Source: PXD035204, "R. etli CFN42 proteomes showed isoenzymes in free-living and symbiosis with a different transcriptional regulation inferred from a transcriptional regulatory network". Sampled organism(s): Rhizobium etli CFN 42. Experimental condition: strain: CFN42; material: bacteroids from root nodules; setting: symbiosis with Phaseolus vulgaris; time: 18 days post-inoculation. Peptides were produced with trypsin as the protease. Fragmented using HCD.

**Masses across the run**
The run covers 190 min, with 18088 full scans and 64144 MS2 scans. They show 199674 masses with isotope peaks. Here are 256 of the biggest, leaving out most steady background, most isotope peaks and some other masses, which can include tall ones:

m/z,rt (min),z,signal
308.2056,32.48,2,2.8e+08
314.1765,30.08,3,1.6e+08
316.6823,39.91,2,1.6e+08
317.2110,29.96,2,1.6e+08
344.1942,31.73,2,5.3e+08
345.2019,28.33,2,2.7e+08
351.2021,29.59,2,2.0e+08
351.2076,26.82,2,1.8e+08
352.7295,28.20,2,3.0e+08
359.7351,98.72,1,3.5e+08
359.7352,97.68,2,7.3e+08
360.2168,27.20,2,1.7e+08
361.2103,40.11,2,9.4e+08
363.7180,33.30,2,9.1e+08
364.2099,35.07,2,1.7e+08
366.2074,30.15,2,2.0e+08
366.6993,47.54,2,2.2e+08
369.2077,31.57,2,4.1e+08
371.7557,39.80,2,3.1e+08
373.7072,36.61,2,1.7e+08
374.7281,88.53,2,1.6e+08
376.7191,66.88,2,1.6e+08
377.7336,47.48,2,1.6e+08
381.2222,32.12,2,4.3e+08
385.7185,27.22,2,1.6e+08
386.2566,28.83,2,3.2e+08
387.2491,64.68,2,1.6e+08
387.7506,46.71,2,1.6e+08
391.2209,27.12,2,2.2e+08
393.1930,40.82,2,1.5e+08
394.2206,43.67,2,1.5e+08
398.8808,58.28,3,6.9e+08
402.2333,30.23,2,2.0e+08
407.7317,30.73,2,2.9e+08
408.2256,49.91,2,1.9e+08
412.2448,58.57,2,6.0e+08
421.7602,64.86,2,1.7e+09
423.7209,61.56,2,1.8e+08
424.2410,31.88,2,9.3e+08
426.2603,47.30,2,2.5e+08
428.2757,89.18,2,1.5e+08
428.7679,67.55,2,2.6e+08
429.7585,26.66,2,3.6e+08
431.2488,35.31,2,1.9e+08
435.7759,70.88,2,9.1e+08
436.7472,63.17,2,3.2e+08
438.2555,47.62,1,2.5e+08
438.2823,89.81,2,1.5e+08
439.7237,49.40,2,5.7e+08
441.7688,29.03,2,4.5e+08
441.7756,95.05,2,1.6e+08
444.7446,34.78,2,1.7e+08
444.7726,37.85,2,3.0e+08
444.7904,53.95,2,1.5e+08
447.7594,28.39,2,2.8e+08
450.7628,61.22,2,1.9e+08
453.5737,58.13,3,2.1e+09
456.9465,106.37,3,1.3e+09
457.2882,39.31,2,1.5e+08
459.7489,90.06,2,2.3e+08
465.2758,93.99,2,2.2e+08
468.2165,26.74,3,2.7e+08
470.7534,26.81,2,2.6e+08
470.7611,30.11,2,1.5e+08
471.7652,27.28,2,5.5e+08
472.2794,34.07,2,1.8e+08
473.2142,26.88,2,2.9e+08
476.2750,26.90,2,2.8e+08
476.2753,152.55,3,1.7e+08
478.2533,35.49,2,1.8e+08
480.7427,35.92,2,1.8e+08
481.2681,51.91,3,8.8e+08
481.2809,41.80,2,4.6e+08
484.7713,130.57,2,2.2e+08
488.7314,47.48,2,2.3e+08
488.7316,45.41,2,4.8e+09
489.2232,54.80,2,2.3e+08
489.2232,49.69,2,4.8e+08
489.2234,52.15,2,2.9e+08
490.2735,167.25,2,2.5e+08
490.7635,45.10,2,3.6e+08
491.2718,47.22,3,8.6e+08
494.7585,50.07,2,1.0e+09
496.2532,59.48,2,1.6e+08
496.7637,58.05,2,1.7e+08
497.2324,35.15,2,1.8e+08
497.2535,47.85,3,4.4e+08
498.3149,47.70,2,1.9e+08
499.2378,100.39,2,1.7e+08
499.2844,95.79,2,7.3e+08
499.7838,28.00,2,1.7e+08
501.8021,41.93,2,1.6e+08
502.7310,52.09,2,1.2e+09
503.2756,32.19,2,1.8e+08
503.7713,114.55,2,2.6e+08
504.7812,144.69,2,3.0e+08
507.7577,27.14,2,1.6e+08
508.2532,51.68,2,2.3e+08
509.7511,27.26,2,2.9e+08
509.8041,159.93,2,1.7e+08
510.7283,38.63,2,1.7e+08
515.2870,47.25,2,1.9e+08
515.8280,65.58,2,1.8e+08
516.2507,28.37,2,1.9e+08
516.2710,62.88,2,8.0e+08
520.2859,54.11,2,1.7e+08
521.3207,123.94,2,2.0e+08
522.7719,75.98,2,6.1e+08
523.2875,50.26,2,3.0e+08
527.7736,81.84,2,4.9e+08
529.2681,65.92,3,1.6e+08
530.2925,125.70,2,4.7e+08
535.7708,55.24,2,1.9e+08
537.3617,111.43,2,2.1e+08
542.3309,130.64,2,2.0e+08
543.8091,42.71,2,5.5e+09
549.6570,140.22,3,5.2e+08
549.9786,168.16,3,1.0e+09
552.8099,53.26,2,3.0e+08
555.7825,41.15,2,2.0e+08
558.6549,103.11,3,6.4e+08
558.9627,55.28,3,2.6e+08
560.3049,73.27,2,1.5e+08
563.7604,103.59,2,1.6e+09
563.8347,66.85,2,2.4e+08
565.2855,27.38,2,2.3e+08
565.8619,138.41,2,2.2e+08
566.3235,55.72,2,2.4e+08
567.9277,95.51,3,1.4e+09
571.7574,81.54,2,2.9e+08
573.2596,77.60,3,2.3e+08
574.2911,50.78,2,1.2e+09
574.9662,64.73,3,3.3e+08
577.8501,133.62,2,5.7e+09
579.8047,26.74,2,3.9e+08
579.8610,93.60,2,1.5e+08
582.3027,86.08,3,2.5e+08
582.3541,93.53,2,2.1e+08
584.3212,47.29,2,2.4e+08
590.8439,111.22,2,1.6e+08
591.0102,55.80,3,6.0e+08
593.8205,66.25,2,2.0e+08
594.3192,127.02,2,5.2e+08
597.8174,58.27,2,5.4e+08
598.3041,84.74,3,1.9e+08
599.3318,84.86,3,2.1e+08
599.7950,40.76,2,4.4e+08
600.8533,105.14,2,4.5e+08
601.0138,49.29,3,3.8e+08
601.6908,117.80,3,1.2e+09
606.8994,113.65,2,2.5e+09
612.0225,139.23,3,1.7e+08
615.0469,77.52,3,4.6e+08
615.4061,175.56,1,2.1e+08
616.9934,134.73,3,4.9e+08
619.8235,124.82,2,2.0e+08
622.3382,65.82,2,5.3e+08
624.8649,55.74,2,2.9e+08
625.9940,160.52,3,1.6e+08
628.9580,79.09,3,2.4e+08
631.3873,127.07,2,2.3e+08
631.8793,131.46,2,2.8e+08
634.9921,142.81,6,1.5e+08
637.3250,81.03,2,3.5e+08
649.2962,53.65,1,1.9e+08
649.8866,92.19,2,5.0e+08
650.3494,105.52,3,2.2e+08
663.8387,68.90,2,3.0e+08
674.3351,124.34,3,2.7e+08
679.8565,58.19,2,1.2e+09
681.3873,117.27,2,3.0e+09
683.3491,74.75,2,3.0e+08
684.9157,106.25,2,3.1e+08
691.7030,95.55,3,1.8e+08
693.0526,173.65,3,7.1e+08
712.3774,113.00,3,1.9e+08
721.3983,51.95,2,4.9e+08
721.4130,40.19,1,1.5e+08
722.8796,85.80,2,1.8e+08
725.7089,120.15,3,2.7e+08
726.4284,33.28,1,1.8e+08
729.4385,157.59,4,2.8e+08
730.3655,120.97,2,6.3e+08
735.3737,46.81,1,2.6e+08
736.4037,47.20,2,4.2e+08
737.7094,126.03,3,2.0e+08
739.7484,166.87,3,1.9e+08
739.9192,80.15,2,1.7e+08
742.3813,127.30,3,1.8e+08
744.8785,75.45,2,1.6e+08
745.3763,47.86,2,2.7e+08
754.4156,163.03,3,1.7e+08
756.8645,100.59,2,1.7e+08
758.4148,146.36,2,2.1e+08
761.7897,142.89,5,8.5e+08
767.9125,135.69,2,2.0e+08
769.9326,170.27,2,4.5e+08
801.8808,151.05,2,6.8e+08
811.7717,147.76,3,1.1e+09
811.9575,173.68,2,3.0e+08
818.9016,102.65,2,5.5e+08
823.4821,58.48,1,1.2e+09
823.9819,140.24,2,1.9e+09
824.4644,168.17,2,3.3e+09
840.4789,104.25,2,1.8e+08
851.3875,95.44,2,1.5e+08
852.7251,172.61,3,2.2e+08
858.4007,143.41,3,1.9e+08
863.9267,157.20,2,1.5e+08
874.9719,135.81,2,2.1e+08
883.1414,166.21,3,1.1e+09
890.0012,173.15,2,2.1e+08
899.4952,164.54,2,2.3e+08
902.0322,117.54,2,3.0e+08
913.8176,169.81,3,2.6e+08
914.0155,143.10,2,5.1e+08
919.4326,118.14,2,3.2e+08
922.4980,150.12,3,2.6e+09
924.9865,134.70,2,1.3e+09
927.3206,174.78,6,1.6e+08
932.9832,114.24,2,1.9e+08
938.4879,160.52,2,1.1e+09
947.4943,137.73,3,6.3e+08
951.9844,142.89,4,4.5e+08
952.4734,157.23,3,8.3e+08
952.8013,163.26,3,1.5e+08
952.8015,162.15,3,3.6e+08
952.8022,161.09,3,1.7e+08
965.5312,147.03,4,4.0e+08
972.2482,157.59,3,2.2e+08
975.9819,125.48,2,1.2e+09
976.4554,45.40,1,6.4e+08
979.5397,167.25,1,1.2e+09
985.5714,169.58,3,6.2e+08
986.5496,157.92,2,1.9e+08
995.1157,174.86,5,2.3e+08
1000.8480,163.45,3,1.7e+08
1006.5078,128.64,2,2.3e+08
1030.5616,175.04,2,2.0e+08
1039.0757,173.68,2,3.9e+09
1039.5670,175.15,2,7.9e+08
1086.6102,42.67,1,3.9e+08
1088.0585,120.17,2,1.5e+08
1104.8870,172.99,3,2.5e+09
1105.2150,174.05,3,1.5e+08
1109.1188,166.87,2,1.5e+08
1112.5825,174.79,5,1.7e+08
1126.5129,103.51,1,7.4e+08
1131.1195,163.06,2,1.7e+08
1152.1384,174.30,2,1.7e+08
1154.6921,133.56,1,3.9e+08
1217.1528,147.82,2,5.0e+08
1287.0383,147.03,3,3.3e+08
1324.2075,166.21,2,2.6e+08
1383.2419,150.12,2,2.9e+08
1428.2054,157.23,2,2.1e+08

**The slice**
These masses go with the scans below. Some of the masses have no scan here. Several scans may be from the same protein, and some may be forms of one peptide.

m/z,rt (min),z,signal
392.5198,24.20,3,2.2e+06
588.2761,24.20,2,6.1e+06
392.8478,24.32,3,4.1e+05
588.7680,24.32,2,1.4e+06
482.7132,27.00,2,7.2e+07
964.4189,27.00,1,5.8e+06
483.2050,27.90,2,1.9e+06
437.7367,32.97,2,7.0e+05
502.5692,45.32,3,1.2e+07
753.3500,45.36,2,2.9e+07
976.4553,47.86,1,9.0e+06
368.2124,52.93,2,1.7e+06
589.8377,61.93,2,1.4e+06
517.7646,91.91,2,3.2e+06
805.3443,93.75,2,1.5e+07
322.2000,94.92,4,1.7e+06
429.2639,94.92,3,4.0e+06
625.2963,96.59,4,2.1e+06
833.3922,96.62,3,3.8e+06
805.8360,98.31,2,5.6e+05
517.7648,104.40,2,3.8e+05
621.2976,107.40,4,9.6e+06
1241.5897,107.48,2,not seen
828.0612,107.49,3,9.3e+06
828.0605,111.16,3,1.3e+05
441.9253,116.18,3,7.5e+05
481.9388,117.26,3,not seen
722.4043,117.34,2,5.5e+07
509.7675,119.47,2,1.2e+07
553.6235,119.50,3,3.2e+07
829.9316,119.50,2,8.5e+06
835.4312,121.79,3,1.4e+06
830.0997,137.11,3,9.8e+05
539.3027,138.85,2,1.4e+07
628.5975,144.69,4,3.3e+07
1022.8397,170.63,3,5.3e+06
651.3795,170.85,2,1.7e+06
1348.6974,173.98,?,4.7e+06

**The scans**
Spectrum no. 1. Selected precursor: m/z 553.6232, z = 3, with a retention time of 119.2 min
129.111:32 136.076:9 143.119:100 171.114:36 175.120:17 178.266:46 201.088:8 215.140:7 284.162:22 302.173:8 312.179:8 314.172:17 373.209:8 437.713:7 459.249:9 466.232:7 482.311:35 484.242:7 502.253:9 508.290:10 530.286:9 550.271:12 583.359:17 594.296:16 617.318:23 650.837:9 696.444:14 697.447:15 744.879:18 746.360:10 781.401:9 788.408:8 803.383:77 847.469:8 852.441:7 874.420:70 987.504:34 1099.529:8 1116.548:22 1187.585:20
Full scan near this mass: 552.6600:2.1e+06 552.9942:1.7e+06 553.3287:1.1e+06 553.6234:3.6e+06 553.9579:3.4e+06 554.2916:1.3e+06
Fragment annotation: a2 at 143.119 | b2 at 171.114 | y1 at 175.120 | int(AE) at 201.088 | int(TL) at 215.140 | int(STL-H2O) at 284.162 | int(STL) at 302.173 | y2 at 312.179 | int(LAE) at 314.172 | int(STLA) at 373.209 | y8++ at 437.713 | y3 at 459.249 | y4 at 530.286 | y11++ at 594.296 | y5 at 617.318 | y12++ at 650.837 | y14++ at 744.879 | y6 at 746.360 | y7 at 803.383 | y8 at 874.420 | y9 at 987.504 | y10-NH3 at 1099.529 | y10 at 1116.548 | y11 at 1187.585
Peptide: AVSTLAELAGESAFHR
Est. probability: 0.99

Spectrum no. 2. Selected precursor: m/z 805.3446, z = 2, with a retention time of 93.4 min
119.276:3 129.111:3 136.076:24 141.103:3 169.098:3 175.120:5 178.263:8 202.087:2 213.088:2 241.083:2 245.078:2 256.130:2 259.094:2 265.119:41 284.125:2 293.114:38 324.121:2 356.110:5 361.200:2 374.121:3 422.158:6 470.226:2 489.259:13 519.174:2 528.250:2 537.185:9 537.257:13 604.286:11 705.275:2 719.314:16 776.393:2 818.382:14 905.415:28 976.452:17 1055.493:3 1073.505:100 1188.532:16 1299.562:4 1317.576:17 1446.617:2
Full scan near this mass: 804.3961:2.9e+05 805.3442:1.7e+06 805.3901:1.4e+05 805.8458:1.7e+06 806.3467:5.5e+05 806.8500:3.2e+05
Fragment annotation: immonium Y at 136.076 | int(PA-CO) at 141.103 | int(PA) at 169.098 | y1 at 175.120 | int(DP) at 213.088 | int(EE-H2O) at 241.083 | int(ED) at 245.078 | int(PAS) at 256.130 | int(EE) at 259.094 | a2 at 265.119 | int(DPA) at 284.125 | b2 at 293.114 | int(EED-H2O) at 356.110 | y2 at 361.200 | int(EED) at 374.121 | b3 at 422.158 | int(PASVD) at 470.226 | y3 at 489.259 | b4-H2O at 519.174 | y9-H2O++ at 528.250 | b4 at 537.185 | y9++ at 537.257 | y4 at 604.286 | b6 at 705.275 | y5 at 719.314 | y6 at 818.382 | y7 at 905.415 | y8 at 976.452 | y9-H2O at 1055.493 | y9 at 1073.505 | y10 at 1188.532 | y11-H2O at 1299.562 | y11 at 1317.576 | y12 at 1446.617
Peptide: YEEDPASVDDQWR
Est. probability: 0.99

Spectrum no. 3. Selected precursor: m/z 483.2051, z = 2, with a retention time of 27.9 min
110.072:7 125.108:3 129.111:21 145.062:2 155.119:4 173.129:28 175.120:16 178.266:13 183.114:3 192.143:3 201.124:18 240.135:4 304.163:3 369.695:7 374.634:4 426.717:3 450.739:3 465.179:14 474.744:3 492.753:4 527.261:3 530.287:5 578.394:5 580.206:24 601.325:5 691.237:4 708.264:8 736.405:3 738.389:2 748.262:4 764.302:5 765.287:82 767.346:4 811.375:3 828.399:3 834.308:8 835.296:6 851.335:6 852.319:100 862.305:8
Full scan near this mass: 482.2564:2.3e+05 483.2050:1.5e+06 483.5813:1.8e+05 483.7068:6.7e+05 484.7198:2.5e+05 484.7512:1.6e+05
Fragment annotation: nothing assigned
Peptide: no peptide assigned

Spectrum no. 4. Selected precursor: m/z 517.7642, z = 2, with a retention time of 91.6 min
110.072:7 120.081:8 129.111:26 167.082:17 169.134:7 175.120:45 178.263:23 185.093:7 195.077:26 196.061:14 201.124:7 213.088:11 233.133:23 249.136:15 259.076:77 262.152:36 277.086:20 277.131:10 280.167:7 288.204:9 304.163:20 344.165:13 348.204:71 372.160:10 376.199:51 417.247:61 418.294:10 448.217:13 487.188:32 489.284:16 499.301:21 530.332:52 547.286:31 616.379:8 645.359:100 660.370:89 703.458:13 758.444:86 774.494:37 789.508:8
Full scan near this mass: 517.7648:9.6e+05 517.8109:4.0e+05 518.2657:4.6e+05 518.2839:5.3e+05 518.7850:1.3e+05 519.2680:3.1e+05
Fragment annotation: y1 at 175.120 | b2-CH4SO at 213.088 | b2-H2O at 259.076 | b2 at 277.086 | y2 at 304.163 | b3-H2O at 372.160 | y3 at 417.247 | b4-H2O at 487.188 | y4 at 530.332 | y5 at 645.359 | y6 at 758.444
Peptide: EM[+15.9949]IDILER
Est. probability: 0.99

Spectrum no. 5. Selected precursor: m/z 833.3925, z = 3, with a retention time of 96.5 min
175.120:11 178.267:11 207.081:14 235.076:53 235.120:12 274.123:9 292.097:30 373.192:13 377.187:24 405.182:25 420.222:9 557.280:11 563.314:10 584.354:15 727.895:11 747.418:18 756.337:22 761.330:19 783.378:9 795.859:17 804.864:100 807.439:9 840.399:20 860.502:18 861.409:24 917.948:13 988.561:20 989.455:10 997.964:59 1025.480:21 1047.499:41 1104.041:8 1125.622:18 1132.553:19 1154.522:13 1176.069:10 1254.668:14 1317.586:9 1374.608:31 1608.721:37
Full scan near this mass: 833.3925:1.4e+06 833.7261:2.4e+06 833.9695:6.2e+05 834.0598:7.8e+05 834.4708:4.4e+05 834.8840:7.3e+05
Fragment annotation: y1 at 175.120 | a2 at 207.081 | b2 at 235.076 | int(PH) at 235.120 | int(C[+57.0215]L) at 274.123 | b3 at 292.097 | int(LVC[+57.0215]) at 373.192 | a4 at 377.187 | b4 at 405.182 | y4 at 420.222 | y5 at 557.280 | y14++ at 756.337 | y7 at 783.378 | y15-H2O++ at 795.859 | y15++ at 804.864 | y8 at 840.399 | y16++ at 861.409 | y17++ at 917.948 | y18-NH3++ at 989.455 | y18++ at 997.964 | y10 at 1025.480 | y19++ at 1047.499 | y20++ at 1104.041 | y21++ at 1132.553 | y11 at 1154.522 | y22++ at 1176.069 | y12 at 1317.586 | y13 at 1374.608 | y15 at 1608.721
Peptide: M[+15.9949]SGLVC[+57.0215]LLPHGYEGQGPEHSSAR
Est. probability: 0.99

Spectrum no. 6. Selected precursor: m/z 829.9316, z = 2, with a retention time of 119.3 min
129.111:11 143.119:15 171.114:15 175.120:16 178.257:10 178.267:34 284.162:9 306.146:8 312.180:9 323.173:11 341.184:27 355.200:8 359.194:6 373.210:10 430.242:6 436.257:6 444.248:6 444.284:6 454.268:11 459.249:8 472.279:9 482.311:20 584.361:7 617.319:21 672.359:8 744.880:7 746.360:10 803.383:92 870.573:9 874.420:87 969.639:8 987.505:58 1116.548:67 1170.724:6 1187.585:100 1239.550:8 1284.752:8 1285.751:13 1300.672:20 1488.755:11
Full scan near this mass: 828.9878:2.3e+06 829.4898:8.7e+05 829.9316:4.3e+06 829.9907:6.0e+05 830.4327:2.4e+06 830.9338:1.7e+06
The same neutral mass as scan 1, at another charge and at about the same time. Recurring here: scan 1's y5, y6, y7, y8, y9, y10, y11 and y14++.
Fragment annotation: a2 at 143.119 | b2 at 171.114 | y1 at 175.120 | int(SAF) at 306.146 | y2 at 312.180 | b4-H2O at 341.184 | b4 at 359.194 | int(STLA) at 373.210 | a5 at 444.284 | b5-H2O at 454.268 | y3 at 459.249 | b5 at 472.279 | y5 at 617.319 | b7 at 672.359 | y14++ at 744.880 | y6 at 746.360 | y7 at 803.383 | y8 at 874.420 | y9 at 987.505 | y10 at 1116.548 | y11 at 1187.585 | y12 at 1300.672 | y14 at 1488.755
Peptide: AVSTLAELAGESAFHR
Est. probability: 0.99

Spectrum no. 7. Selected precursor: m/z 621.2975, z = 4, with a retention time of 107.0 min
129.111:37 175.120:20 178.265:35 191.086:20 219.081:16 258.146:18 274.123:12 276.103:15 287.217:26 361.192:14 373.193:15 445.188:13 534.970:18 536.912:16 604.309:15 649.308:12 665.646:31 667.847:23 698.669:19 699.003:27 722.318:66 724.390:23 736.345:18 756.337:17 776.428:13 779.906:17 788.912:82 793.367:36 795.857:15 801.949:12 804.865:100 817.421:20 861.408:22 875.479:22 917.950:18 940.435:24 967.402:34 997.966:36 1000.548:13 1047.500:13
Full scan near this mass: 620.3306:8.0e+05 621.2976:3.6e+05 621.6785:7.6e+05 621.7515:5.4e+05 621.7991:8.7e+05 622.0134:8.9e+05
Relative to scan 5, the neutral mass is about 15.99 Da lighter. Shared peaks include scan 5's y1, y14++, y15++, y16++, y17++, y18++ and y19++. Moved by the same mass: that scan's b2 to 219.081, b3 to 276.103.
Fragment annotation: y1 at 175.120 | a2 at 191.086 | b2 at 219.081 | int(SGL) at 258.146 | b3 at 276.103 | int(LVC[+57.0215]) at 373.193 | y15+++ at 536.912 | y18+++ at 665.646 | y19+++ at 698.669 | y19+++ isotope at 699.003 | y14++ at 756.337 | y15-H2O++ at 795.857 | y15++ at 804.865 | y16++ at 861.408 | y17++ at 917.950 | y18++ at 997.966 | y19++ at 1047.500
Peptide: MSGLVC[+57.0215]LLPHGYEGQGPEHSSAR
Est. probability: 0.90

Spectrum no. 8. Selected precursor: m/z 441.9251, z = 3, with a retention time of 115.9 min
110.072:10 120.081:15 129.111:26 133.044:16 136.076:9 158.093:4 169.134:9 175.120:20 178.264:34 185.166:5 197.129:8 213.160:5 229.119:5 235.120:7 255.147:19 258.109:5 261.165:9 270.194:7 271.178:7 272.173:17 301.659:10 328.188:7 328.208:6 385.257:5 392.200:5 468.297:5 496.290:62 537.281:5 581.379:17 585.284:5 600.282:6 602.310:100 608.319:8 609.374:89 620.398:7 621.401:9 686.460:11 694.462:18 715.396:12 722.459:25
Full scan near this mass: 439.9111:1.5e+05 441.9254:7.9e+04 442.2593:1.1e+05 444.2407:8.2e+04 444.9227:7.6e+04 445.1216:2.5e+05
Fragment annotation: immonium C(cam) at 133.044 | y1-NH3 at 158.093 | y1 at 175.120 | y2-NH3 at 255.147 | b2 at 270.194 | y2 at 272.173 | y5++ at 301.659 | y3 at 385.257 | a4 at 468.297 | b4 at 496.290 | a5 at 581.379 | y5-NH3 at 585.284 | y5 at 602.310 | b5 at 609.374 | a6 at 694.462 | y6 at 715.396 | b6 at 722.459
Peptide: RLPELLC[+57.0215]GLPR
Est. probability: 0.99

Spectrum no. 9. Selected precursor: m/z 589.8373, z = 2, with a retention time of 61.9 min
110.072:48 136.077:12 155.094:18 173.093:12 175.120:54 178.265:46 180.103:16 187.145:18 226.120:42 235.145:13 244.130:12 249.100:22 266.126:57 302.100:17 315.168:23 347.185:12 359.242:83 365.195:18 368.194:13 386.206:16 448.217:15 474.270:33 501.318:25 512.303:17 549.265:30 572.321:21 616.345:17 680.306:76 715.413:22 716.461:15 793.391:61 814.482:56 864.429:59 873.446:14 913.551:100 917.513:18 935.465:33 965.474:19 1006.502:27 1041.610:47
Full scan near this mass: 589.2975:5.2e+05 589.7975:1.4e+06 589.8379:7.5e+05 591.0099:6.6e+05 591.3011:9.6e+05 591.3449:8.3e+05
Fragment annotation: immonium H at 110.072 | y1 at 175.120 | b2-NH3 at 249.100 | b2 at 266.126 | b3-H2O at 347.185 | b3 at 365.195 | y4 at 501.318 | y9-H2O++ at 512.303 | y5 at 616.345 | y6 at 715.413 | y7 at 814.482 | y8 at 913.551 | y9 at 1041.610
Peptide: HQVVVDVINR
Est. probability: 0.99
Another precursor seems to contribute: ATAAAIMTGTDR, charge 2, m/z 589.80; its peaks: b2 at 173.093 | b3 at 244.130 | b4 at 315.168 | b5 at 386.206 | y4 at 448.217 | y5 at 549.265 | y6 at 680.306 | y7 at 793.391 | y8 at 864.429 | y9 at 935.465 | y10 at 1006.502

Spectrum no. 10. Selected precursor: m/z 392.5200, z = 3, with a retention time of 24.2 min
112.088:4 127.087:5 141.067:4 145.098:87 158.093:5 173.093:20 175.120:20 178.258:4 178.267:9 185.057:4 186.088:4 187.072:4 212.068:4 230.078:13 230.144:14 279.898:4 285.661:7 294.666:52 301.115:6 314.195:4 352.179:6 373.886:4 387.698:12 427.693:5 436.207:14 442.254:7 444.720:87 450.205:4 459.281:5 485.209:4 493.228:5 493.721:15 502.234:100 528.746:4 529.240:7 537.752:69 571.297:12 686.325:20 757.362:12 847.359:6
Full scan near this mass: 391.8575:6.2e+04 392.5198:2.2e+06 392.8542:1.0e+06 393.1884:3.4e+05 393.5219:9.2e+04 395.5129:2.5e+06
Fragment annotation: immonium R-NH3 at 112.088 | a2 at 145.098 | y1-NH3 at 158.093 | b2 at 173.093 | y1 at 175.120 | int(NA) at 186.088 | int(AD) at 187.072 | int(DN) at 230.078 | y3++ at 230.144 | y4-H2O++ at 285.661 | y4++ at 294.666 | int(ADN) at 301.115 | y2-NH3 at 314.195 | y5++ at 352.179 | y6++ at 387.698 | y7-NH3++ at 436.207 | y3-NH3 at 442.254 | y7++ at 444.720 | y3 at 459.281 | y8-H2O++ at 493.228 | y8-NH3++ at 493.721 | y8++ at 502.234 | y9-H2O++ at 528.746 | y9-NH3++ at 529.240 | y9++ at 537.752 | y4-NH3 at 571.297 | y5-NH3 at 686.325 | y6-NH3 at 757.362
Peptide: TADNADEQRR
Est. probability: 0.99

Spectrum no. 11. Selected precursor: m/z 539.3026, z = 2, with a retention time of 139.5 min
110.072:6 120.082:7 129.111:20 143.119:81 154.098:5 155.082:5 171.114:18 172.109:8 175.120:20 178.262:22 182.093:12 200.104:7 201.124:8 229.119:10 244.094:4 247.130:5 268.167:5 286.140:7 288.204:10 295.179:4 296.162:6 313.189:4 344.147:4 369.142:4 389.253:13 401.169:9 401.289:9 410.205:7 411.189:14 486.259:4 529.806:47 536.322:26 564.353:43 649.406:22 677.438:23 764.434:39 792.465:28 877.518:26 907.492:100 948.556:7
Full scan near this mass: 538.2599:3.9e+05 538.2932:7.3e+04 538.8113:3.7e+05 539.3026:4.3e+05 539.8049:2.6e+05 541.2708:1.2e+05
Fragment annotation: a2 at 143.119 | b2 at 171.114 | y1 at 175.120 | int(ID-CO) at 201.124 | int(ID) at 229.119 | b3 at 286.140 | y2 at 288.204 | int(IDD) at 344.147 | b4 at 401.169 | y3 at 401.289 | y4 at 564.353 | y5 at 677.438 | y6 at 792.465 | y7 at 907.492
Peptide: GIDDIYLLR
Est. probability: 0.99
Another precursor seems to contribute: QAIDLFTLR, charge 2, m/z 538.81; its peaks: b2 at 200.104 | b3 at 313.189 | y3 at 389.253 | y4 at 536.322 | y5 at 649.406 | y6 at 764.434 | y7 at 877.518 | y8 at 948.556

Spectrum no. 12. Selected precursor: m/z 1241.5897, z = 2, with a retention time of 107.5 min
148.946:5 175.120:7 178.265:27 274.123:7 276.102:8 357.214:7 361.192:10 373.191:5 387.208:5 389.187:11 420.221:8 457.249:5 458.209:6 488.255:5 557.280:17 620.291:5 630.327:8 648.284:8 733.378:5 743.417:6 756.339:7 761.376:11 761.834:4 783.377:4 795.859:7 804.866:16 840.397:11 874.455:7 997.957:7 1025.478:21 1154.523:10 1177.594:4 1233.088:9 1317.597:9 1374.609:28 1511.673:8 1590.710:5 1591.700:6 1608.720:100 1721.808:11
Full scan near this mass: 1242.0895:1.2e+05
The same neutral mass as scan 7, at another charge and at about the same time. Recurring here: that scan's b3, y1, y14++, y15++ and y18++.
Fragment annotation: y1 at 175.120 | int(C[+57.0215]L) at 274.123 | b3 at 276.102 | int(SGLV) at 357.214 | a4 at 361.192 | int(LVC[+57.0215]) at 373.191 | int(C[+57.0215]LL) at 387.208 | b4 at 389.187 | y4 at 420.221 | b5 at 488.255 | y5 at 557.280 | a6 at 620.291 | b6 at 648.284 | a7 at 733.378 | y14++ at 756.339 | b7 at 761.376 | y7 at 783.377 | y15-H2O++ at 795.859 | y15++ at 804.866 | y8 at 840.397 | b8 at 874.455 | y18++ at 997.957 | y10 at 1025.478 | y11 at 1154.523 | y12 at 1317.597 | y13 at 1374.609 | y14 at 1511.673 | y15-H2O at 1590.710 | y15-NH3 at 1591.700 | y15 at 1608.720 | y16 at 1721.808
Peptide: MSGLVC[+57.0215]LLPHGYEGQGPEHSSAR
Est. probability: 0.99

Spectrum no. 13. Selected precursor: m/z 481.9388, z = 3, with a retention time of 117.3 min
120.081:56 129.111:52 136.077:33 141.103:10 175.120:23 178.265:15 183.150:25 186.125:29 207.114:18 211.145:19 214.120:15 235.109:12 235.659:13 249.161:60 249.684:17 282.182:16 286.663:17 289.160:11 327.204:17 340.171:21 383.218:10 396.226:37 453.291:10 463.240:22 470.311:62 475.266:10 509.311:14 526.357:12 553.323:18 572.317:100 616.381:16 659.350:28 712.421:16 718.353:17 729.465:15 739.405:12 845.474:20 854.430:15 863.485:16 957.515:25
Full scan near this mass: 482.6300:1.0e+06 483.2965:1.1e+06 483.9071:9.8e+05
Fragment annotation: immonium Y at 136.077 | y1 at 175.120 | a2 at 249.161 | int(PLA) at 282.182 | y5++ at 286.663 | int(PLAN) at 396.226 | y4 at 475.266 | int(PLANL) at 509.311 | y5 at 572.317 | y6 at 659.350 | y9 at 957.515
Peptide: YIPLANLSPTQAR
Est. probability: 0.90

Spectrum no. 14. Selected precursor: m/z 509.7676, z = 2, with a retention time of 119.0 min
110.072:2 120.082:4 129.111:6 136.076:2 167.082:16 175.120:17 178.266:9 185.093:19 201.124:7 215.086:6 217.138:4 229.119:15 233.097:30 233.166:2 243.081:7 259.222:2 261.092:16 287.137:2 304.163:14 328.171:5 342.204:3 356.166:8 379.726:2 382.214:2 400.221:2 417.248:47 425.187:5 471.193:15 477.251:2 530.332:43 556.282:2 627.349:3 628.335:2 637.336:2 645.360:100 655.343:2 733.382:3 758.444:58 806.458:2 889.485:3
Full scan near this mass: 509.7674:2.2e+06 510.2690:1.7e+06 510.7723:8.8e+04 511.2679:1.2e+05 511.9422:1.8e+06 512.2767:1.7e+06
Compared with scan 4, the neutral mass is about 15.99 Da lighter. Recurring here: scan 4's y1, y2, y3, y4, y5 and y6. Moved by the same mass: that scan's b2 to 261.092.
Fragment annotation: y1 at 175.120 | int(ID-CO) at 201.124 | int(ID) at 229.119 | a2 at 233.097 | b2-H2O at 243.081 | b2 at 261.092 | y2-NH3 at 287.137 | y2 at 304.163 | int(IDI) at 342.204 | b3-H2O at 356.166 | y6++ at 379.726 | y3-NH3 at 400.221 | y3 at 417.248 | b4-H2O at 471.193 | y4 at 530.332 | y5-H2O at 627.349 | y5-NH3 at 628.335 | y5 at 645.360 | y6 at 758.444 | y7 at 889.485
Peptide: EMIDILER
Est. probability: 0.99

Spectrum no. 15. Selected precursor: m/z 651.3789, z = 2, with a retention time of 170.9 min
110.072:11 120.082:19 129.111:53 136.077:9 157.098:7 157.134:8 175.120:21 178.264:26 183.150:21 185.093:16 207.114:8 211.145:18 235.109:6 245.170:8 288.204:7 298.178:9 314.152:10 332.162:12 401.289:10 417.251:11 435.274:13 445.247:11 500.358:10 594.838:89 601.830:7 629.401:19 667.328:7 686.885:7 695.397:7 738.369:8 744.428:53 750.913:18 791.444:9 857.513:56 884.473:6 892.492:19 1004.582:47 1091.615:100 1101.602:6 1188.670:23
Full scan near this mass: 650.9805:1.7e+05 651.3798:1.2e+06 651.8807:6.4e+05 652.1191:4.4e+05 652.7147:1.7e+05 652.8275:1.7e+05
Fragment annotation: immonium F at 120.082 | int(PS-CO) at 157.098 | y1 at 175.120 | a2 at 183.150 | int(PS) at 185.093 | int(SF-CO) at 207.114 | b2 at 211.145 | int(SF) at 235.109 | y2 at 288.204 | b3 at 298.178 | int(PSF-H2O) at 314.152 | int(PSF) at 332.162 | y3 at 401.289 | a4 at 417.251 | b4 at 445.247 | y4 at 500.358 | y10++ at 594.838 | y5 at 629.401 | y6 at 744.428 | y7 at 857.513 | y8 at 1004.582 | y9 at 1091.615 | y10 at 1188.670
Peptide: LPSFLDEVILR
Est. probability: 0.99

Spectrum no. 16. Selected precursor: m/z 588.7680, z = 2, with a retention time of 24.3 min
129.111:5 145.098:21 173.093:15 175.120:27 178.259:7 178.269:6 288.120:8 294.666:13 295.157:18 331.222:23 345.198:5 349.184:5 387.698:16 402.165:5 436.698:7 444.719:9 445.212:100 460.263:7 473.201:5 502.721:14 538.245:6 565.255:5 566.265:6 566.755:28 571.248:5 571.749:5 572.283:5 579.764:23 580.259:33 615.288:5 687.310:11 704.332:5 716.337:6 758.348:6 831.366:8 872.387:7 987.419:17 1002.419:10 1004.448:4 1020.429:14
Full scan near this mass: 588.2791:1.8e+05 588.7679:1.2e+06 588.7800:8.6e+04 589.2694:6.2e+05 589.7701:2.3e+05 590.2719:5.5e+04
Against scan 10, the neutral mass is about 0.98 Da heavier. The peaks in common include that scan's b2 and y1. Shifted by that mass, divided by the ion's charge: scan 10's y3 to 460.263, y7++ to 445.212, y8++ to 502.721, y9++ to 538.245.
Fragment annotation: a2 at 145.098 | b2 at 173.093 | y1 at 175.120 | b3 at 288.120 | y2 at 331.222 | b4 at 402.165 | y7-NH3++ at 436.698 | y7++ at 445.212 | y3 at 460.263 | b5 at 473.201 | y8++ at 502.721 | y9++ at 538.245 | y4-NH3 at 572.283 | p-H2O++ at 579.764 | p-NH3++ at 580.259 | y5-NH3 at 687.310 | y5 at 704.332 | y6-NH3 at 758.348 | y7-NH3 at 872.387 | y8-NH3 at 987.419 | b9 at 1002.419 | y8 at 1004.448
Peptide: TADNADEQ[+0.9840]RR
Est. probability: 0.99

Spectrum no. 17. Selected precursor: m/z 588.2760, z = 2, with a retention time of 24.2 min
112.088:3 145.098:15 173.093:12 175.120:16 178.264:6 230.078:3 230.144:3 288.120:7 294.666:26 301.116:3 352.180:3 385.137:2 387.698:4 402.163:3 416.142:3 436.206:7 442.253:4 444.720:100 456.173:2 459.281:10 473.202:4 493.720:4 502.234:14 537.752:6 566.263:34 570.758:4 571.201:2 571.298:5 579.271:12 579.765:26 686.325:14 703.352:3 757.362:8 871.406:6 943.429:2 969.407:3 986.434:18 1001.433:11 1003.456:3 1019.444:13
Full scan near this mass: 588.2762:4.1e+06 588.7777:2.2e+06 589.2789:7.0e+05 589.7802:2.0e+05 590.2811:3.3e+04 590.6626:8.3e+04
The same neutral mass as scan 10, in a different charge state and at about the same time. Recurring here: scan 10's b2, y1, y3, y5++, y6++, y7++, y8++ and y9++.
Fragment annotation: immonium R-NH3 at 112.088 | a2 at 145.098 | b2 at 173.093 | y1 at 175.120 | int(DN) at 230.078 | b3 at 288.120 | int(ADN) at 301.116 | y5++ at 352.180 | b4-NH3 at 385.137 | y6++ at 387.698 | b4 at 402.163 | int(DNAD) at 416.142 | y7-NH3++ at 436.206 | y3-NH3 at 442.253 | y7++ at 444.720 | b5-NH3 at 456.173 | y3 at 459.281 | b5 at 473.202 | y8-NH3++ at 493.720 | y8++ at 502.234 | y9++ at 537.752 | b6-NH3 at 571.201 | y4-NH3 at 571.298 | p-H2O++ at 579.271 | p-NH3++ at 579.765 | y5-NH3 at 686.325 | y5 at 703.352 | y6-NH3 at 757.362 | y7-NH3 at 871.406 | y8-NH3 at 986.434 | b9 at 1001.433 | y8 at 1003.456
Peptide: TADNADEQRR
Est. probability: 0.99

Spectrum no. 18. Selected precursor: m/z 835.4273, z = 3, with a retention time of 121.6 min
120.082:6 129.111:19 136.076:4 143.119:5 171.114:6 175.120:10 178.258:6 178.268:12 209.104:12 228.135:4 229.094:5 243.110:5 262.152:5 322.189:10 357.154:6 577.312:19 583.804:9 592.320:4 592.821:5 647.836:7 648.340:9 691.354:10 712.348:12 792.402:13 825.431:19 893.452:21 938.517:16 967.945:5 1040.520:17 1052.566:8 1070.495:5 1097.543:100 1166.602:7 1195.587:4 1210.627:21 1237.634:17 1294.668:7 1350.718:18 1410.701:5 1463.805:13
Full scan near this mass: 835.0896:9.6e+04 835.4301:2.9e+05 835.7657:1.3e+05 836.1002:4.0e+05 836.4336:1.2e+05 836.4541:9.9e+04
Fragment annotation: immonium F at 120.082 | a2 at 143.119 | b2 at 171.114 | y1 at 175.120 | b3 at 228.135 | int(NN) at 229.094 | int(NQ) at 243.110 | y2 at 262.152 | int(NNQ) at 357.154 | y5 at 577.312 | b11++ at 583.804 | b12++ at 647.836 | b12++ isotope at 648.340 | y6 at 691.354 | b7 at 712.348 | y7 at 792.402 | b8 at 825.431 | y8 at 893.452 | b9 at 938.517 | y9 at 1040.520 | b10 at 1052.566 | y10 at 1097.543 | b11 at 1166.602 | y11 at 1210.627 | b12 at 1294.668
Peptide: VAGTM[+15.9949]HVIINNQIGFTTNPAFSR
Est. probability: 0.90

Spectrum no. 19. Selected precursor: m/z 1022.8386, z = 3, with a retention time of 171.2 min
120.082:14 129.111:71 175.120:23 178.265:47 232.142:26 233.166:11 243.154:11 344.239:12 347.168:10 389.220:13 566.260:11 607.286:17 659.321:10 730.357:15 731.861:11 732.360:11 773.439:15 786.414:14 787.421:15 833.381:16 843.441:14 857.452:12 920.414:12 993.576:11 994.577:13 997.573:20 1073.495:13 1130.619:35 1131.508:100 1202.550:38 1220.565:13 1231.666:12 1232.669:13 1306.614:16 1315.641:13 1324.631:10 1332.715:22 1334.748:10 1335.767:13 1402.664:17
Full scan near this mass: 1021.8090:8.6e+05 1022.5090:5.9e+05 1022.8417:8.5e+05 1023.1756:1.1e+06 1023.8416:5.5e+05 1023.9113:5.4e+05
Fragment annotation: immonium F at 120.082 | y1 at 175.120 | a2 at 233.166 | b3 at 389.220 | y9 at 1130.619 | y10 at 1231.666 | y10 isotope at 1232.669 | y11 at 1332.715
Peptide: FLQLC[+57.0215]AEDNMQVANVTTPANYFHILR via the M+1 peak
Est. probability: 0.25
Alternatives: FLQLC[+57.0215]AEDNMQVAN[+0.9840]VTTPANYFHILR (confidence 0.15); FLQLC[+57.0215]AEDN[+0.9840]MQVANVTTPANYFHILR (confidence 0.15); other (confidence 0.45)

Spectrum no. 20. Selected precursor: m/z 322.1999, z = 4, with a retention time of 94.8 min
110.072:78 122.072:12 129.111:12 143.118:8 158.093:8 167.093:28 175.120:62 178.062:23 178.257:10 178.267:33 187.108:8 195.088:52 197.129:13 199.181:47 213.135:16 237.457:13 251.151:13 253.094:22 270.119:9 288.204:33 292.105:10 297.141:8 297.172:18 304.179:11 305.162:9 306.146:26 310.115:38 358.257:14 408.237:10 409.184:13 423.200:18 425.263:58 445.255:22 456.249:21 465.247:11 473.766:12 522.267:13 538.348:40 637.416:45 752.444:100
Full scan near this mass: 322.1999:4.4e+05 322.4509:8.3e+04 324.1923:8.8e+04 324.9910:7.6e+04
Fragment annotation: immonium H at 110.072 | y1-NH3 at 158.093 | int(GH-CO) at 167.093 | y1 at 175.120 | int(GH) at 195.088 | a2 at 199.181 | y3++ at 213.135 | int(IH) at 251.151 | int(HD) at 253.094 | y2 at 288.204 | y7+++ at 297.172 | int(GHD) at 310.115 | y3-NH3 at 408.237 | int(GHDV) at 409.184 | int(LGHD) at 423.200 | y3 at 425.263 | y7++ at 445.255 | int(HDVI) at 465.247 | y8++ at 473.766 | y4 at 538.348 | y5 at 637.416 | y6 at 752.444
Peptide: LLLGHDVIHLR
Est. probability: 0.99

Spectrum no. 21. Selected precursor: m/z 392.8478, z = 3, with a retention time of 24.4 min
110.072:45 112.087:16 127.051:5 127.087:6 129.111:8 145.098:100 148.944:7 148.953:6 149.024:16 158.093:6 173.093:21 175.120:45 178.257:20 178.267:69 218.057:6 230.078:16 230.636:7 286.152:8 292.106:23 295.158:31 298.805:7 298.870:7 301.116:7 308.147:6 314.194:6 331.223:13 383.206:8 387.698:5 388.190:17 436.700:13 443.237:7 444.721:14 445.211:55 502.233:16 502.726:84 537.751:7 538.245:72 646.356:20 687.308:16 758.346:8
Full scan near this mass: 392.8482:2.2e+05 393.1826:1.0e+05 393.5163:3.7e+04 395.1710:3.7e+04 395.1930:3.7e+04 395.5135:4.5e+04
The same neutral mass as scan 16, in a different charge state and at about the same time. Recurring here: scan 16's b2, y1, y2, y7++, y8++ and y9++.
Fragment annotation: immonium R-NH3 at 112.087 | a2 at 145.098 | y1-NH3 at 158.093 | b2 at 173.093 | y1 at 175.120 | int(DN) at 230.078 | y3++ at 230.636 | y4-H2O++ at 286.152 | y4++ at 295.158 | int(ADN) at 301.116 | y2-NH3 at 314.194 | y2 at 331.223 | y6++ at 388.190 | y7-NH3++ at 436.700 | y3-NH3 at 443.237 | y7++ at 445.211 | y8++ at 502.726 | y9++ at 538.245 | y5-NH3 at 687.308 | y6-NH3 at 758.346
Peptide: TADNADEQ[+0.9840]RR
Est. probability: 0.99

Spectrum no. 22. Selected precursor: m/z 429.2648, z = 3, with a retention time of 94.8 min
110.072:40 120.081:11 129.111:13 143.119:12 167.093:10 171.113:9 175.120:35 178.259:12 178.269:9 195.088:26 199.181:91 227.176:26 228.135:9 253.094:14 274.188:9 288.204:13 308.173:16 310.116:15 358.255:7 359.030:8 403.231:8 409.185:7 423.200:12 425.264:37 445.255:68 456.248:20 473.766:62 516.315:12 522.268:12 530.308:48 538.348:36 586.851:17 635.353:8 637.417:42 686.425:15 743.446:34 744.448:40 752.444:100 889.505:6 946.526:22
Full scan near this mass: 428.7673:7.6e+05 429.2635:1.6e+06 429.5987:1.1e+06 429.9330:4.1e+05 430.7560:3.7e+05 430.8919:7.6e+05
Same neutral mass as scan 20, at another charge and at about the same time. Shared peaks include that scan's y1, y2, y3, y4, y5, y6, y7++ and y8++.
Fragment annotation: immonium H at 110.072 | int(LG-CO) at 143.119 | int(GH-CO) at 167.093 | int(LG) at 171.113 | y1 at 175.120 | int(GH) at 195.088 | a2 at 199.181 | b2 at 227.176 | int(HD) at 253.094 | y2 at 288.204 | int(LGH) at 308.173 | int(GHD) at 310.116 | int(GHDV) at 409.185 | int(LGHD) at 423.200 | y3 at 425.264 | y7++ at 445.255 | y8++ at 473.766 | y9++ at 530.308 | y4 at 538.348 | y10++ at 586.851 | y5 at 637.417 | y6 at 752.444 | y7 at 889.505 | y8 at 946.526
Peptide: LLLGHDVIHLR
Est. probability: 0.99

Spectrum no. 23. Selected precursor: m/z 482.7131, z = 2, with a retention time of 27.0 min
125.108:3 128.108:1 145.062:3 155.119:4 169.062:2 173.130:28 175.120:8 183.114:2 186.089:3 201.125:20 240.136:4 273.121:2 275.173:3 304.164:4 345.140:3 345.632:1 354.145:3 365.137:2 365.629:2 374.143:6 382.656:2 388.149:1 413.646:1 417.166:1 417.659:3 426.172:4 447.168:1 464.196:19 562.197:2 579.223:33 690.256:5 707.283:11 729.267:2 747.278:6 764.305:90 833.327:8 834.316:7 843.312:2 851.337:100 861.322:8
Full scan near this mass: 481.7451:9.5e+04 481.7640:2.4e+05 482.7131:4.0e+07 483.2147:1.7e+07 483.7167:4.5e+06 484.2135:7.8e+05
Fragment annotation: int(SG) at 145.062 | a2 at 173.130 | y1 at 175.120 | b2-H2O at 183.114 | int(GQ) at 186.089 | b2 at 201.125 | b3-H2O at 240.136 | int(SGQ) at 273.121 | y2 at 304.164 | y5-H2O++ at 345.140 | y5-NH3++ at 345.632 | y5++ at 354.145 | y6-NH3++ at 374.143 | y6++ at 382.656 | int(SGQD) at 388.149 | y7-H2O++ at 417.166 | y7-NH3++ at 417.659 | y7++ at 426.172 | y3-NH3 at 447.168 | y3 at 464.196 | y4-NH3 at 562.197 | y4 at 579.223 | y5-NH3 at 690.256 | y5 at 707.283 | y6-NH3 at 747.278 | y6 at 764.305 | y7-H2O at 833.327 | y7-NH3 at 834.316 | y7 at 851.337
Peptide: LSGQDC[+57.0215]ER
Est. probability: 0.99

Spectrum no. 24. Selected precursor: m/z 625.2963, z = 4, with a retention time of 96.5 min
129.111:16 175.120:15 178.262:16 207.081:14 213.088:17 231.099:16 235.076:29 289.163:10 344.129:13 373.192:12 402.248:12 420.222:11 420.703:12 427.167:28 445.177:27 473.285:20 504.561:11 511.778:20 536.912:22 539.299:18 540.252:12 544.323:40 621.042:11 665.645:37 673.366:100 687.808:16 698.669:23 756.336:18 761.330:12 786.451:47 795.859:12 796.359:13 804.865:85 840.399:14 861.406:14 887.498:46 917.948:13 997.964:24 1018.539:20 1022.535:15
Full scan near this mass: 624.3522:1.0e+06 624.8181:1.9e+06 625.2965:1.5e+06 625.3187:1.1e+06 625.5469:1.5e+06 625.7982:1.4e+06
Same neutral mass as scan 5, in a different charge state and at about the same time. The peaks in common include scan 5's y1, y4, y8, y14++, y15++, y16++, y17++ and y18++.
Fragment annotation: y1 at 175.120 | a2 at 207.081 | b2 at 235.076 | int(LVC[+57.0215]) at 373.192 | y4 at 420.222 | y8++ at 420.703 | y14+++ at 504.561 | y15+++ at 536.912 | y5-NH3 at 540.252 | p-NH3++++ at 621.042 | y18+++ at 665.645 | y13++ at 687.808 | y19+++ at 698.669 | y14++ at 756.336 | y15-H2O++ at 795.859 | y15-NH3++ at 796.359 | y15++ at 804.865 | y8 at 840.399 | y16++ at 861.406 | y17++ at 917.948 | y18++ at 997.964
Peptide: M[+15.9949]SGLVC[+57.0215]LLPHGYEGQGPEHSSAR
Est. probability: 0.99
Another precursor seems to contribute: ETMTIEAAINR, charge 2, m/z 624.82; its peaks: b2 at 231.099 | y2 at 289.163 | y3 at 402.248 | y4 at 473.285 | y5 at 544.323 | y6 at 673.366 | y7 at 786.451 | y8 at 887.498 | y9 at 1018.539

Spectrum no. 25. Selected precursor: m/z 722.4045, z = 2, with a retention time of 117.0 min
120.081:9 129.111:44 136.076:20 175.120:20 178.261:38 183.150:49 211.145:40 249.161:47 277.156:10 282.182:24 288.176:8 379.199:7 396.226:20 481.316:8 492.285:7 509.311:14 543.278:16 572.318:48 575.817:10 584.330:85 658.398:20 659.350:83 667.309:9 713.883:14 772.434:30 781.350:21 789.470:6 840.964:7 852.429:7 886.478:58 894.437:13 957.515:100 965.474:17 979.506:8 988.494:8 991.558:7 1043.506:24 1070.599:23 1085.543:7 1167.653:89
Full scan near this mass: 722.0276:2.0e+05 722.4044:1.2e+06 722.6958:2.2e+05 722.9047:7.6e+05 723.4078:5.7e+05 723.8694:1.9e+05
Same neutral mass as scan 13, in a different charge state and at about the same time. Shared peaks include scan 13's y1, y5, y6 and y9.
Fragment annotation: immonium Y at 136.076 | y1 at 175.120 | int(IP-CO) at 183.150 | int(IP) at 211.145 | a2 at 249.161 | b2 at 277.156 | int(PLA) at 282.182 | int(PLAN) at 396.226 | int(PLANL) at 509.311 | y5 at 572.318 | y11-NH3++ at 575.817 | y11++ at 584.330 | y6 at 659.350 | y7 at 772.434 | y8 at 886.478 | y9 at 957.515 | b10 at 1070.599 | y11 at 1167.653
Peptide: YIPLANLSPTQAR
Est. probability: 0.99

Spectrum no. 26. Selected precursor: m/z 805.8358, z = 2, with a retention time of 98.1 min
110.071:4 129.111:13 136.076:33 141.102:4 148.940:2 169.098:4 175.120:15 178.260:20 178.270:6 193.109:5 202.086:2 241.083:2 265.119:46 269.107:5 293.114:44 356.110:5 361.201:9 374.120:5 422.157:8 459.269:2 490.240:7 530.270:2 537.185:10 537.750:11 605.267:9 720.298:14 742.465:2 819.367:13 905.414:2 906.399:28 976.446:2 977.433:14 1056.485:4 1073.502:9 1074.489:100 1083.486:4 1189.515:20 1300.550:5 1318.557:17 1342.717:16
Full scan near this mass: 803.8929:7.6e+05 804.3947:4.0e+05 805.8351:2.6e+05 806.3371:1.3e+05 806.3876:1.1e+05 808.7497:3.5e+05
Relative to scan 2, this peptide measures about 0.98 Da heavier. Recurring here: scan 2's b2, b3, b4, y1 and y2. Moved by the same mass: that scan's y3 to 490.240, y4 to 605.267, y5 to 720.298, y6 to 819.367, y7 to 906.399.
Fragment annotation: immonium Y at 136.076 | int(PA-CO) at 141.102 | int(PA) at 169.098 | y1 at 175.120 | a2 at 265.119 | b2 at 293.114 | int(EED-H2O) at 356.110 | y2 at 361.201 | int(EED) at 374.120 | b3 at 422.157 | y3 at 490.240 | b4 at 537.185 | y9++ at 537.750 | y4 at 605.267 | y5 at 720.298 | y6 at 819.367 | y7 at 906.399 | y8 at 977.433 | y9-H2O at 1056.485 | y9 at 1074.489 | y10 at 1189.515 | y11-H2O at 1300.550 | y11 at 1318.557
Peptide: YEEDPASVDDQ[+0.9840]WR
Est. probability: 0.99

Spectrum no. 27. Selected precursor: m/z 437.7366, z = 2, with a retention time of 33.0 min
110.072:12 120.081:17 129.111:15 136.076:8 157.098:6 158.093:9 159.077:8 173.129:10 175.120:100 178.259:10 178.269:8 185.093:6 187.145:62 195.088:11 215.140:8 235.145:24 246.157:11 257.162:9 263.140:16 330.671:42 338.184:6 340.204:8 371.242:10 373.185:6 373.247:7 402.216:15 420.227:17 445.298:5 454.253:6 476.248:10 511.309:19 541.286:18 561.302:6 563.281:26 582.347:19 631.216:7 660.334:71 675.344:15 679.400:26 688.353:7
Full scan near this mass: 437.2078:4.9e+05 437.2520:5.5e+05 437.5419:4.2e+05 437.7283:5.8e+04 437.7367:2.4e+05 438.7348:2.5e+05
Fragment annotation: int(PS-CO) at 157.098 | y1-NH3 at 158.093 | y1 at 175.120 | int(PS) at 185.093 | a2 at 187.145 | b2 at 215.140 | y2 at 246.157 | y6++ at 330.671 | y4 at 476.248 | y5 at 563.281 | y6 at 660.334
Peptide: TIPSTEAR
Est. probability: 0.85
Alternatives: other (confidence 0.15)

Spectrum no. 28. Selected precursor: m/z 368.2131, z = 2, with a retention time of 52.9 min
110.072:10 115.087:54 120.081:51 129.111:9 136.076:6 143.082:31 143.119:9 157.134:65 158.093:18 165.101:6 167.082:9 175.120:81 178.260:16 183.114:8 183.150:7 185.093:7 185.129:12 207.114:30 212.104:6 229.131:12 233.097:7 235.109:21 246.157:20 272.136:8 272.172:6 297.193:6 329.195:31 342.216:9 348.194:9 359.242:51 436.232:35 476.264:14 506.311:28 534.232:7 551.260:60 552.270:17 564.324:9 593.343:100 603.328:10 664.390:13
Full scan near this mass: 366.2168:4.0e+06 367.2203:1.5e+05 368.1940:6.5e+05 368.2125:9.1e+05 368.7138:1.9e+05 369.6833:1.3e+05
Fragment annotation: a2 at 115.087 | immonium F at 120.081 | b2 at 143.082 | int(LA-CO) at 157.134 | y1-NH3 at 158.093 | y1 at 175.120 | int(LA) at 185.129 | int(SF-CO) at 207.114 | b3-H2O at 212.104 | y2-NH3 at 229.131 | int(SF) at 235.109 | y2 at 246.157 | y3-NH3 at 342.216 | int(SFL) at 348.194 | y3 at 359.242 | y4 at 506.311 | y5 at 593.343
Peptide: AASFLAR
Est. probability: 0.99

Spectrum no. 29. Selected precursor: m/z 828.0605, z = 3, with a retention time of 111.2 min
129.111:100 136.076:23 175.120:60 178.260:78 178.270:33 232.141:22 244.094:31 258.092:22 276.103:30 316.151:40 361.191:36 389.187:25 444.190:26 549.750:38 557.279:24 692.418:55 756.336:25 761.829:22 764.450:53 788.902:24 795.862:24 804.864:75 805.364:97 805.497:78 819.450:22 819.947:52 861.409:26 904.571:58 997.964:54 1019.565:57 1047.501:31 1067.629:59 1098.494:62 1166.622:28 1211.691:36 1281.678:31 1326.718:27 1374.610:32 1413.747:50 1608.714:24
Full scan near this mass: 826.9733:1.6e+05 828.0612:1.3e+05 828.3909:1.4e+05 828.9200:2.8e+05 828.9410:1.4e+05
Same neutral mass as scan 7, in a different charge state, but 4 min later. Shared peaks include that scan's b3, y1, y14++, y15++, y16++, y18++ and y19++.
Fragment annotation: immonium Y at 136.076 | y1 at 175.120 | b3-H2O at 258.092 | b3 at 276.103 | a4 at 361.191 | b4 at 389.187 | y5 at 557.279 | y14++ at 756.336 | y15-H2O++ at 795.862 | y15++ at 804.864 | y15++ isotope at 805.364 | y16++ at 861.409 | y18++ at 997.964 | y19++ at 1047.501 | y13 at 1374.610 | y15 at 1608.714
Peptide: MSGLVC[+57.0215]LLPHGYEGQGPEHSSAR
Est. probability: 0.90

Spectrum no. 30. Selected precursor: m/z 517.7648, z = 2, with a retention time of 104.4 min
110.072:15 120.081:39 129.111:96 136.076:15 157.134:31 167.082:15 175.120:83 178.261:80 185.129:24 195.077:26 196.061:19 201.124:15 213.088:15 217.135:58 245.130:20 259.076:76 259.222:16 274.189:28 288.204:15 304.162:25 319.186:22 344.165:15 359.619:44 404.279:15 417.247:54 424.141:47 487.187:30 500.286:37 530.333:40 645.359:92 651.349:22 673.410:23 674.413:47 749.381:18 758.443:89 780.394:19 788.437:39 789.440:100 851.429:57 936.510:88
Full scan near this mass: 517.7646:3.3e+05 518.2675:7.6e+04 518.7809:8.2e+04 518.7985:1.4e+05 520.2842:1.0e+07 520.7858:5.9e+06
The same precursor as scan 4, but 13 min later. Recurring here: scan 4's y1, y2, y3, y4, y5 and y6.
Fragment annotation: y1 at 175.120 | b2-CH4SO at 213.088 | b2-H2O at 259.076 | y2 at 304.162 | y3 at 417.247 | b4-H2O at 487.187 | y4 at 530.333 | y5 at 645.359 | y6 at 758.443
Peptide: EM[+15.9949]IDILER
Est. probability: 0.99

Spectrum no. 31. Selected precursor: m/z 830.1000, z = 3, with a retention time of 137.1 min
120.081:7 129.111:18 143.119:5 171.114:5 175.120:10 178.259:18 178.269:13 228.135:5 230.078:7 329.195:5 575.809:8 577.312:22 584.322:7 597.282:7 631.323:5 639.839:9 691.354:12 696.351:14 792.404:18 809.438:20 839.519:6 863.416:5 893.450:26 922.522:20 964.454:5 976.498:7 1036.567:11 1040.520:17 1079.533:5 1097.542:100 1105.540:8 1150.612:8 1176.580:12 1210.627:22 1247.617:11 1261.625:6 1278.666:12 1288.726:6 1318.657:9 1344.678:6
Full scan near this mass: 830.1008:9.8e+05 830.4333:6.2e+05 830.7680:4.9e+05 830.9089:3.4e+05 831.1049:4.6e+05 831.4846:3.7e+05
Against scan 18, the neutral mass is about 15.98 Da lighter. Shared peaks include scan 18's y1, y5, y6, y7, y8, y9, y10 and y11. Shifted by that mass: scan 18's b7 to 696.351, b8 to 809.438, b9 to 922.522, b10 to 1036.567, b11 to 1150.612.
Fragment annotation: immonium F at 120.081 | a2 at 143.119 | b2 at 171.114 | y1 at 175.120 | b3 at 228.135 | b11++ at 575.809 | y5 at 577.312 | b6 at 597.282 | b12-NH3++ at 631.323 | b12++ at 639.839 | y6 at 691.354 | b7 at 696.351 | y7 at 792.404 | b8 at 809.438 | y8 at 893.450 | b9 at 922.522 | b10 at 1036.567 | y9 at 1040.520 | y10-H2O at 1079.533 | y10 at 1097.542 | b11 at 1150.612 | y11 at 1210.627 | b12 at 1278.666
Peptide: VAGTMHVIINNQIGFTTNPAFSR
Est. probability: 0.99

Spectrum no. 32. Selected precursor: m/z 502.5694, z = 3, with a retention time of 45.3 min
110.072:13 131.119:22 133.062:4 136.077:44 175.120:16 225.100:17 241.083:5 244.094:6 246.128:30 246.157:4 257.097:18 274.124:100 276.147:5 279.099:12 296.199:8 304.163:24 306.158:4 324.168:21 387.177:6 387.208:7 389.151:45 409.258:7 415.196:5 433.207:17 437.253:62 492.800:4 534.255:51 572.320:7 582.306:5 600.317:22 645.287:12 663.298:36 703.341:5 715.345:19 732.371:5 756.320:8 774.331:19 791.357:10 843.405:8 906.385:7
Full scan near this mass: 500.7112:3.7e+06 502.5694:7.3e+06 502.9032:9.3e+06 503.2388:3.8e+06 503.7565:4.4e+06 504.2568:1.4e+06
Fragment annotation: immonium H at 110.072 | immonium Y at 136.077 | y1 at 175.120 | b2 at 225.100 | int(DQ) at 244.094 | int(YD) at 279.099 | y2 at 304.163 | b3-H2O at 306.158 | b3 at 324.168 | y6-H2O++ at 387.177 | a4 at 409.258 | y3-H2O at 415.196 | y3 at 433.207 | b4 at 437.253 | y4 at 534.255 | a5 at 572.320 | b5-H2O at 582.306 | b5 at 600.317 | y5-H2O at 645.287 | y5 at 663.298 | b6 at 715.345 | y6-NH3 at 774.331 | y6 at 791.357 | b7 at 843.405 | y7 at 906.385
Peptide: HSVLYDQETEER
Est. probability: 0.99

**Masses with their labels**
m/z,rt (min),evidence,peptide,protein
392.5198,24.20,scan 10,TADNADEQRR,sucA
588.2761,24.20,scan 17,TADNADEQRR,sucA
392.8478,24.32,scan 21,TADNADEQ[+0.9840]RR,sucA
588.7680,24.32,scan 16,TADNADEQ[+0.9840]RR,sucA
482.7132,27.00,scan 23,LSGQDC[+57.0215]ER,sucA
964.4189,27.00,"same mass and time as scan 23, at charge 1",LSGQDC[+57.0215]ER,sucA
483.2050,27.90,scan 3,unknown,-
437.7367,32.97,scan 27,TIPSTEAR,Hypothetical conserved protein (Q2KAT9)
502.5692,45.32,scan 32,HSVLYDQETEER,sucA
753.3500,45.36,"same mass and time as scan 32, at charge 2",HSVLYDQETEER,sucA
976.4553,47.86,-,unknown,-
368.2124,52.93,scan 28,AASFLAR,Hypothetical conserved protein (Q2KAT9)
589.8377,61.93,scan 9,HQVVVDVINR,Hypothetical conserved protein (Q2KAT9)
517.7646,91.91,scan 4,EM[+15.9949]IDILER,sucA
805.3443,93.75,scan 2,YEEDPASVDDQWR,sucA
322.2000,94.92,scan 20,LLLGHDVIHLR,Hypothetical conserved protein (Q2KAT9)
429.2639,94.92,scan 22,LLLGHDVIHLR,Hypothetical conserved protein (Q2KAT9)
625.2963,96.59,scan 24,M[+15.9949]SGLVC[+57.0215]LLPHGYEGQGPEHSSAR,sucA
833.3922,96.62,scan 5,M[+15.9949]SGLVC[+57.0215]LLPHGYEGQGPEHSSAR,sucA
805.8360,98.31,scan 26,YEEDPASVDDQ[+0.9840]WR,sucA
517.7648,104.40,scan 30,EM[+15.9949]IDILER,sucA
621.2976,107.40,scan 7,MSGLVC[+57.0215]LLPHGYEGQGPEHSSAR,sucA
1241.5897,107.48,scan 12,MSGLVC[+57.0215]LLPHGYEGQGPEHSSAR,sucA
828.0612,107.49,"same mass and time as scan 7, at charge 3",MSGLVC[+57.0215]LLPHGYEGQGPEHSSAR,sucA
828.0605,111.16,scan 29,MSGLVC[+57.0215]LLPHGYEGQGPEHSSAR,sucA
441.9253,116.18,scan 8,RLPELLC[+57.0215]GLPR,Hypothetical conserved protein (Q2KAT9)
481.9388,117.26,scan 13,YIPLANLSPTQAR,sucA
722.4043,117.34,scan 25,YIPLANLSPTQAR,sucA
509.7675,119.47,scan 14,EMIDILER,sucA
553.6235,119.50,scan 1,AVSTLAELAGESAFHR,sucA
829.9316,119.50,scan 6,AVSTLAELAGESAFHR,sucA
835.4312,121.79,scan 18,VAGTM[+15.9949]HVIINNQIGFTTNPAFSR,sucA
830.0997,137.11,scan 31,VAGTMHVIINNQIGFTTNPAFSR,sucA
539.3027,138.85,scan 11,GIDDIYLLR,sucA
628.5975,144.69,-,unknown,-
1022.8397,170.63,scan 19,FLQLC[+57.0215]AEDNMQVANVTTPANYFHILR via the M+1 peak (only a guess),"sucA, if the peptide is right"
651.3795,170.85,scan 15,LPSFLDEVILR,Hypothetical conserved protein (Q2KAT9)
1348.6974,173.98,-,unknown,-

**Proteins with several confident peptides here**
- Scans 1, 2, 4, 5, 6, 7, 10, 11, 12, 13, 14, 16, 17, 18, 21, 23, 24, 25, 26, 29, 30, 31 and 32: 10 peptides of 2-oxoglutarate dehydrogenase E1 component (sucA, Q2K3F2). These scans cover residues 31-43, 186-193, 425-447, 584-593, 662-669, 676-700, 760-782, 836-851 and 895-903 of its 994 residues. Scan 19 may belong here too.
- Scans 8, 9, 15, 20, 22, 27 and 28: 6 peptides of Hypothetical conserved protein (RHE_CH01242, Q2KAT9). These scans cover residues 115-125, 495-501, 573-580, 630-640, 689-699 and 717-726 of its 736 residues.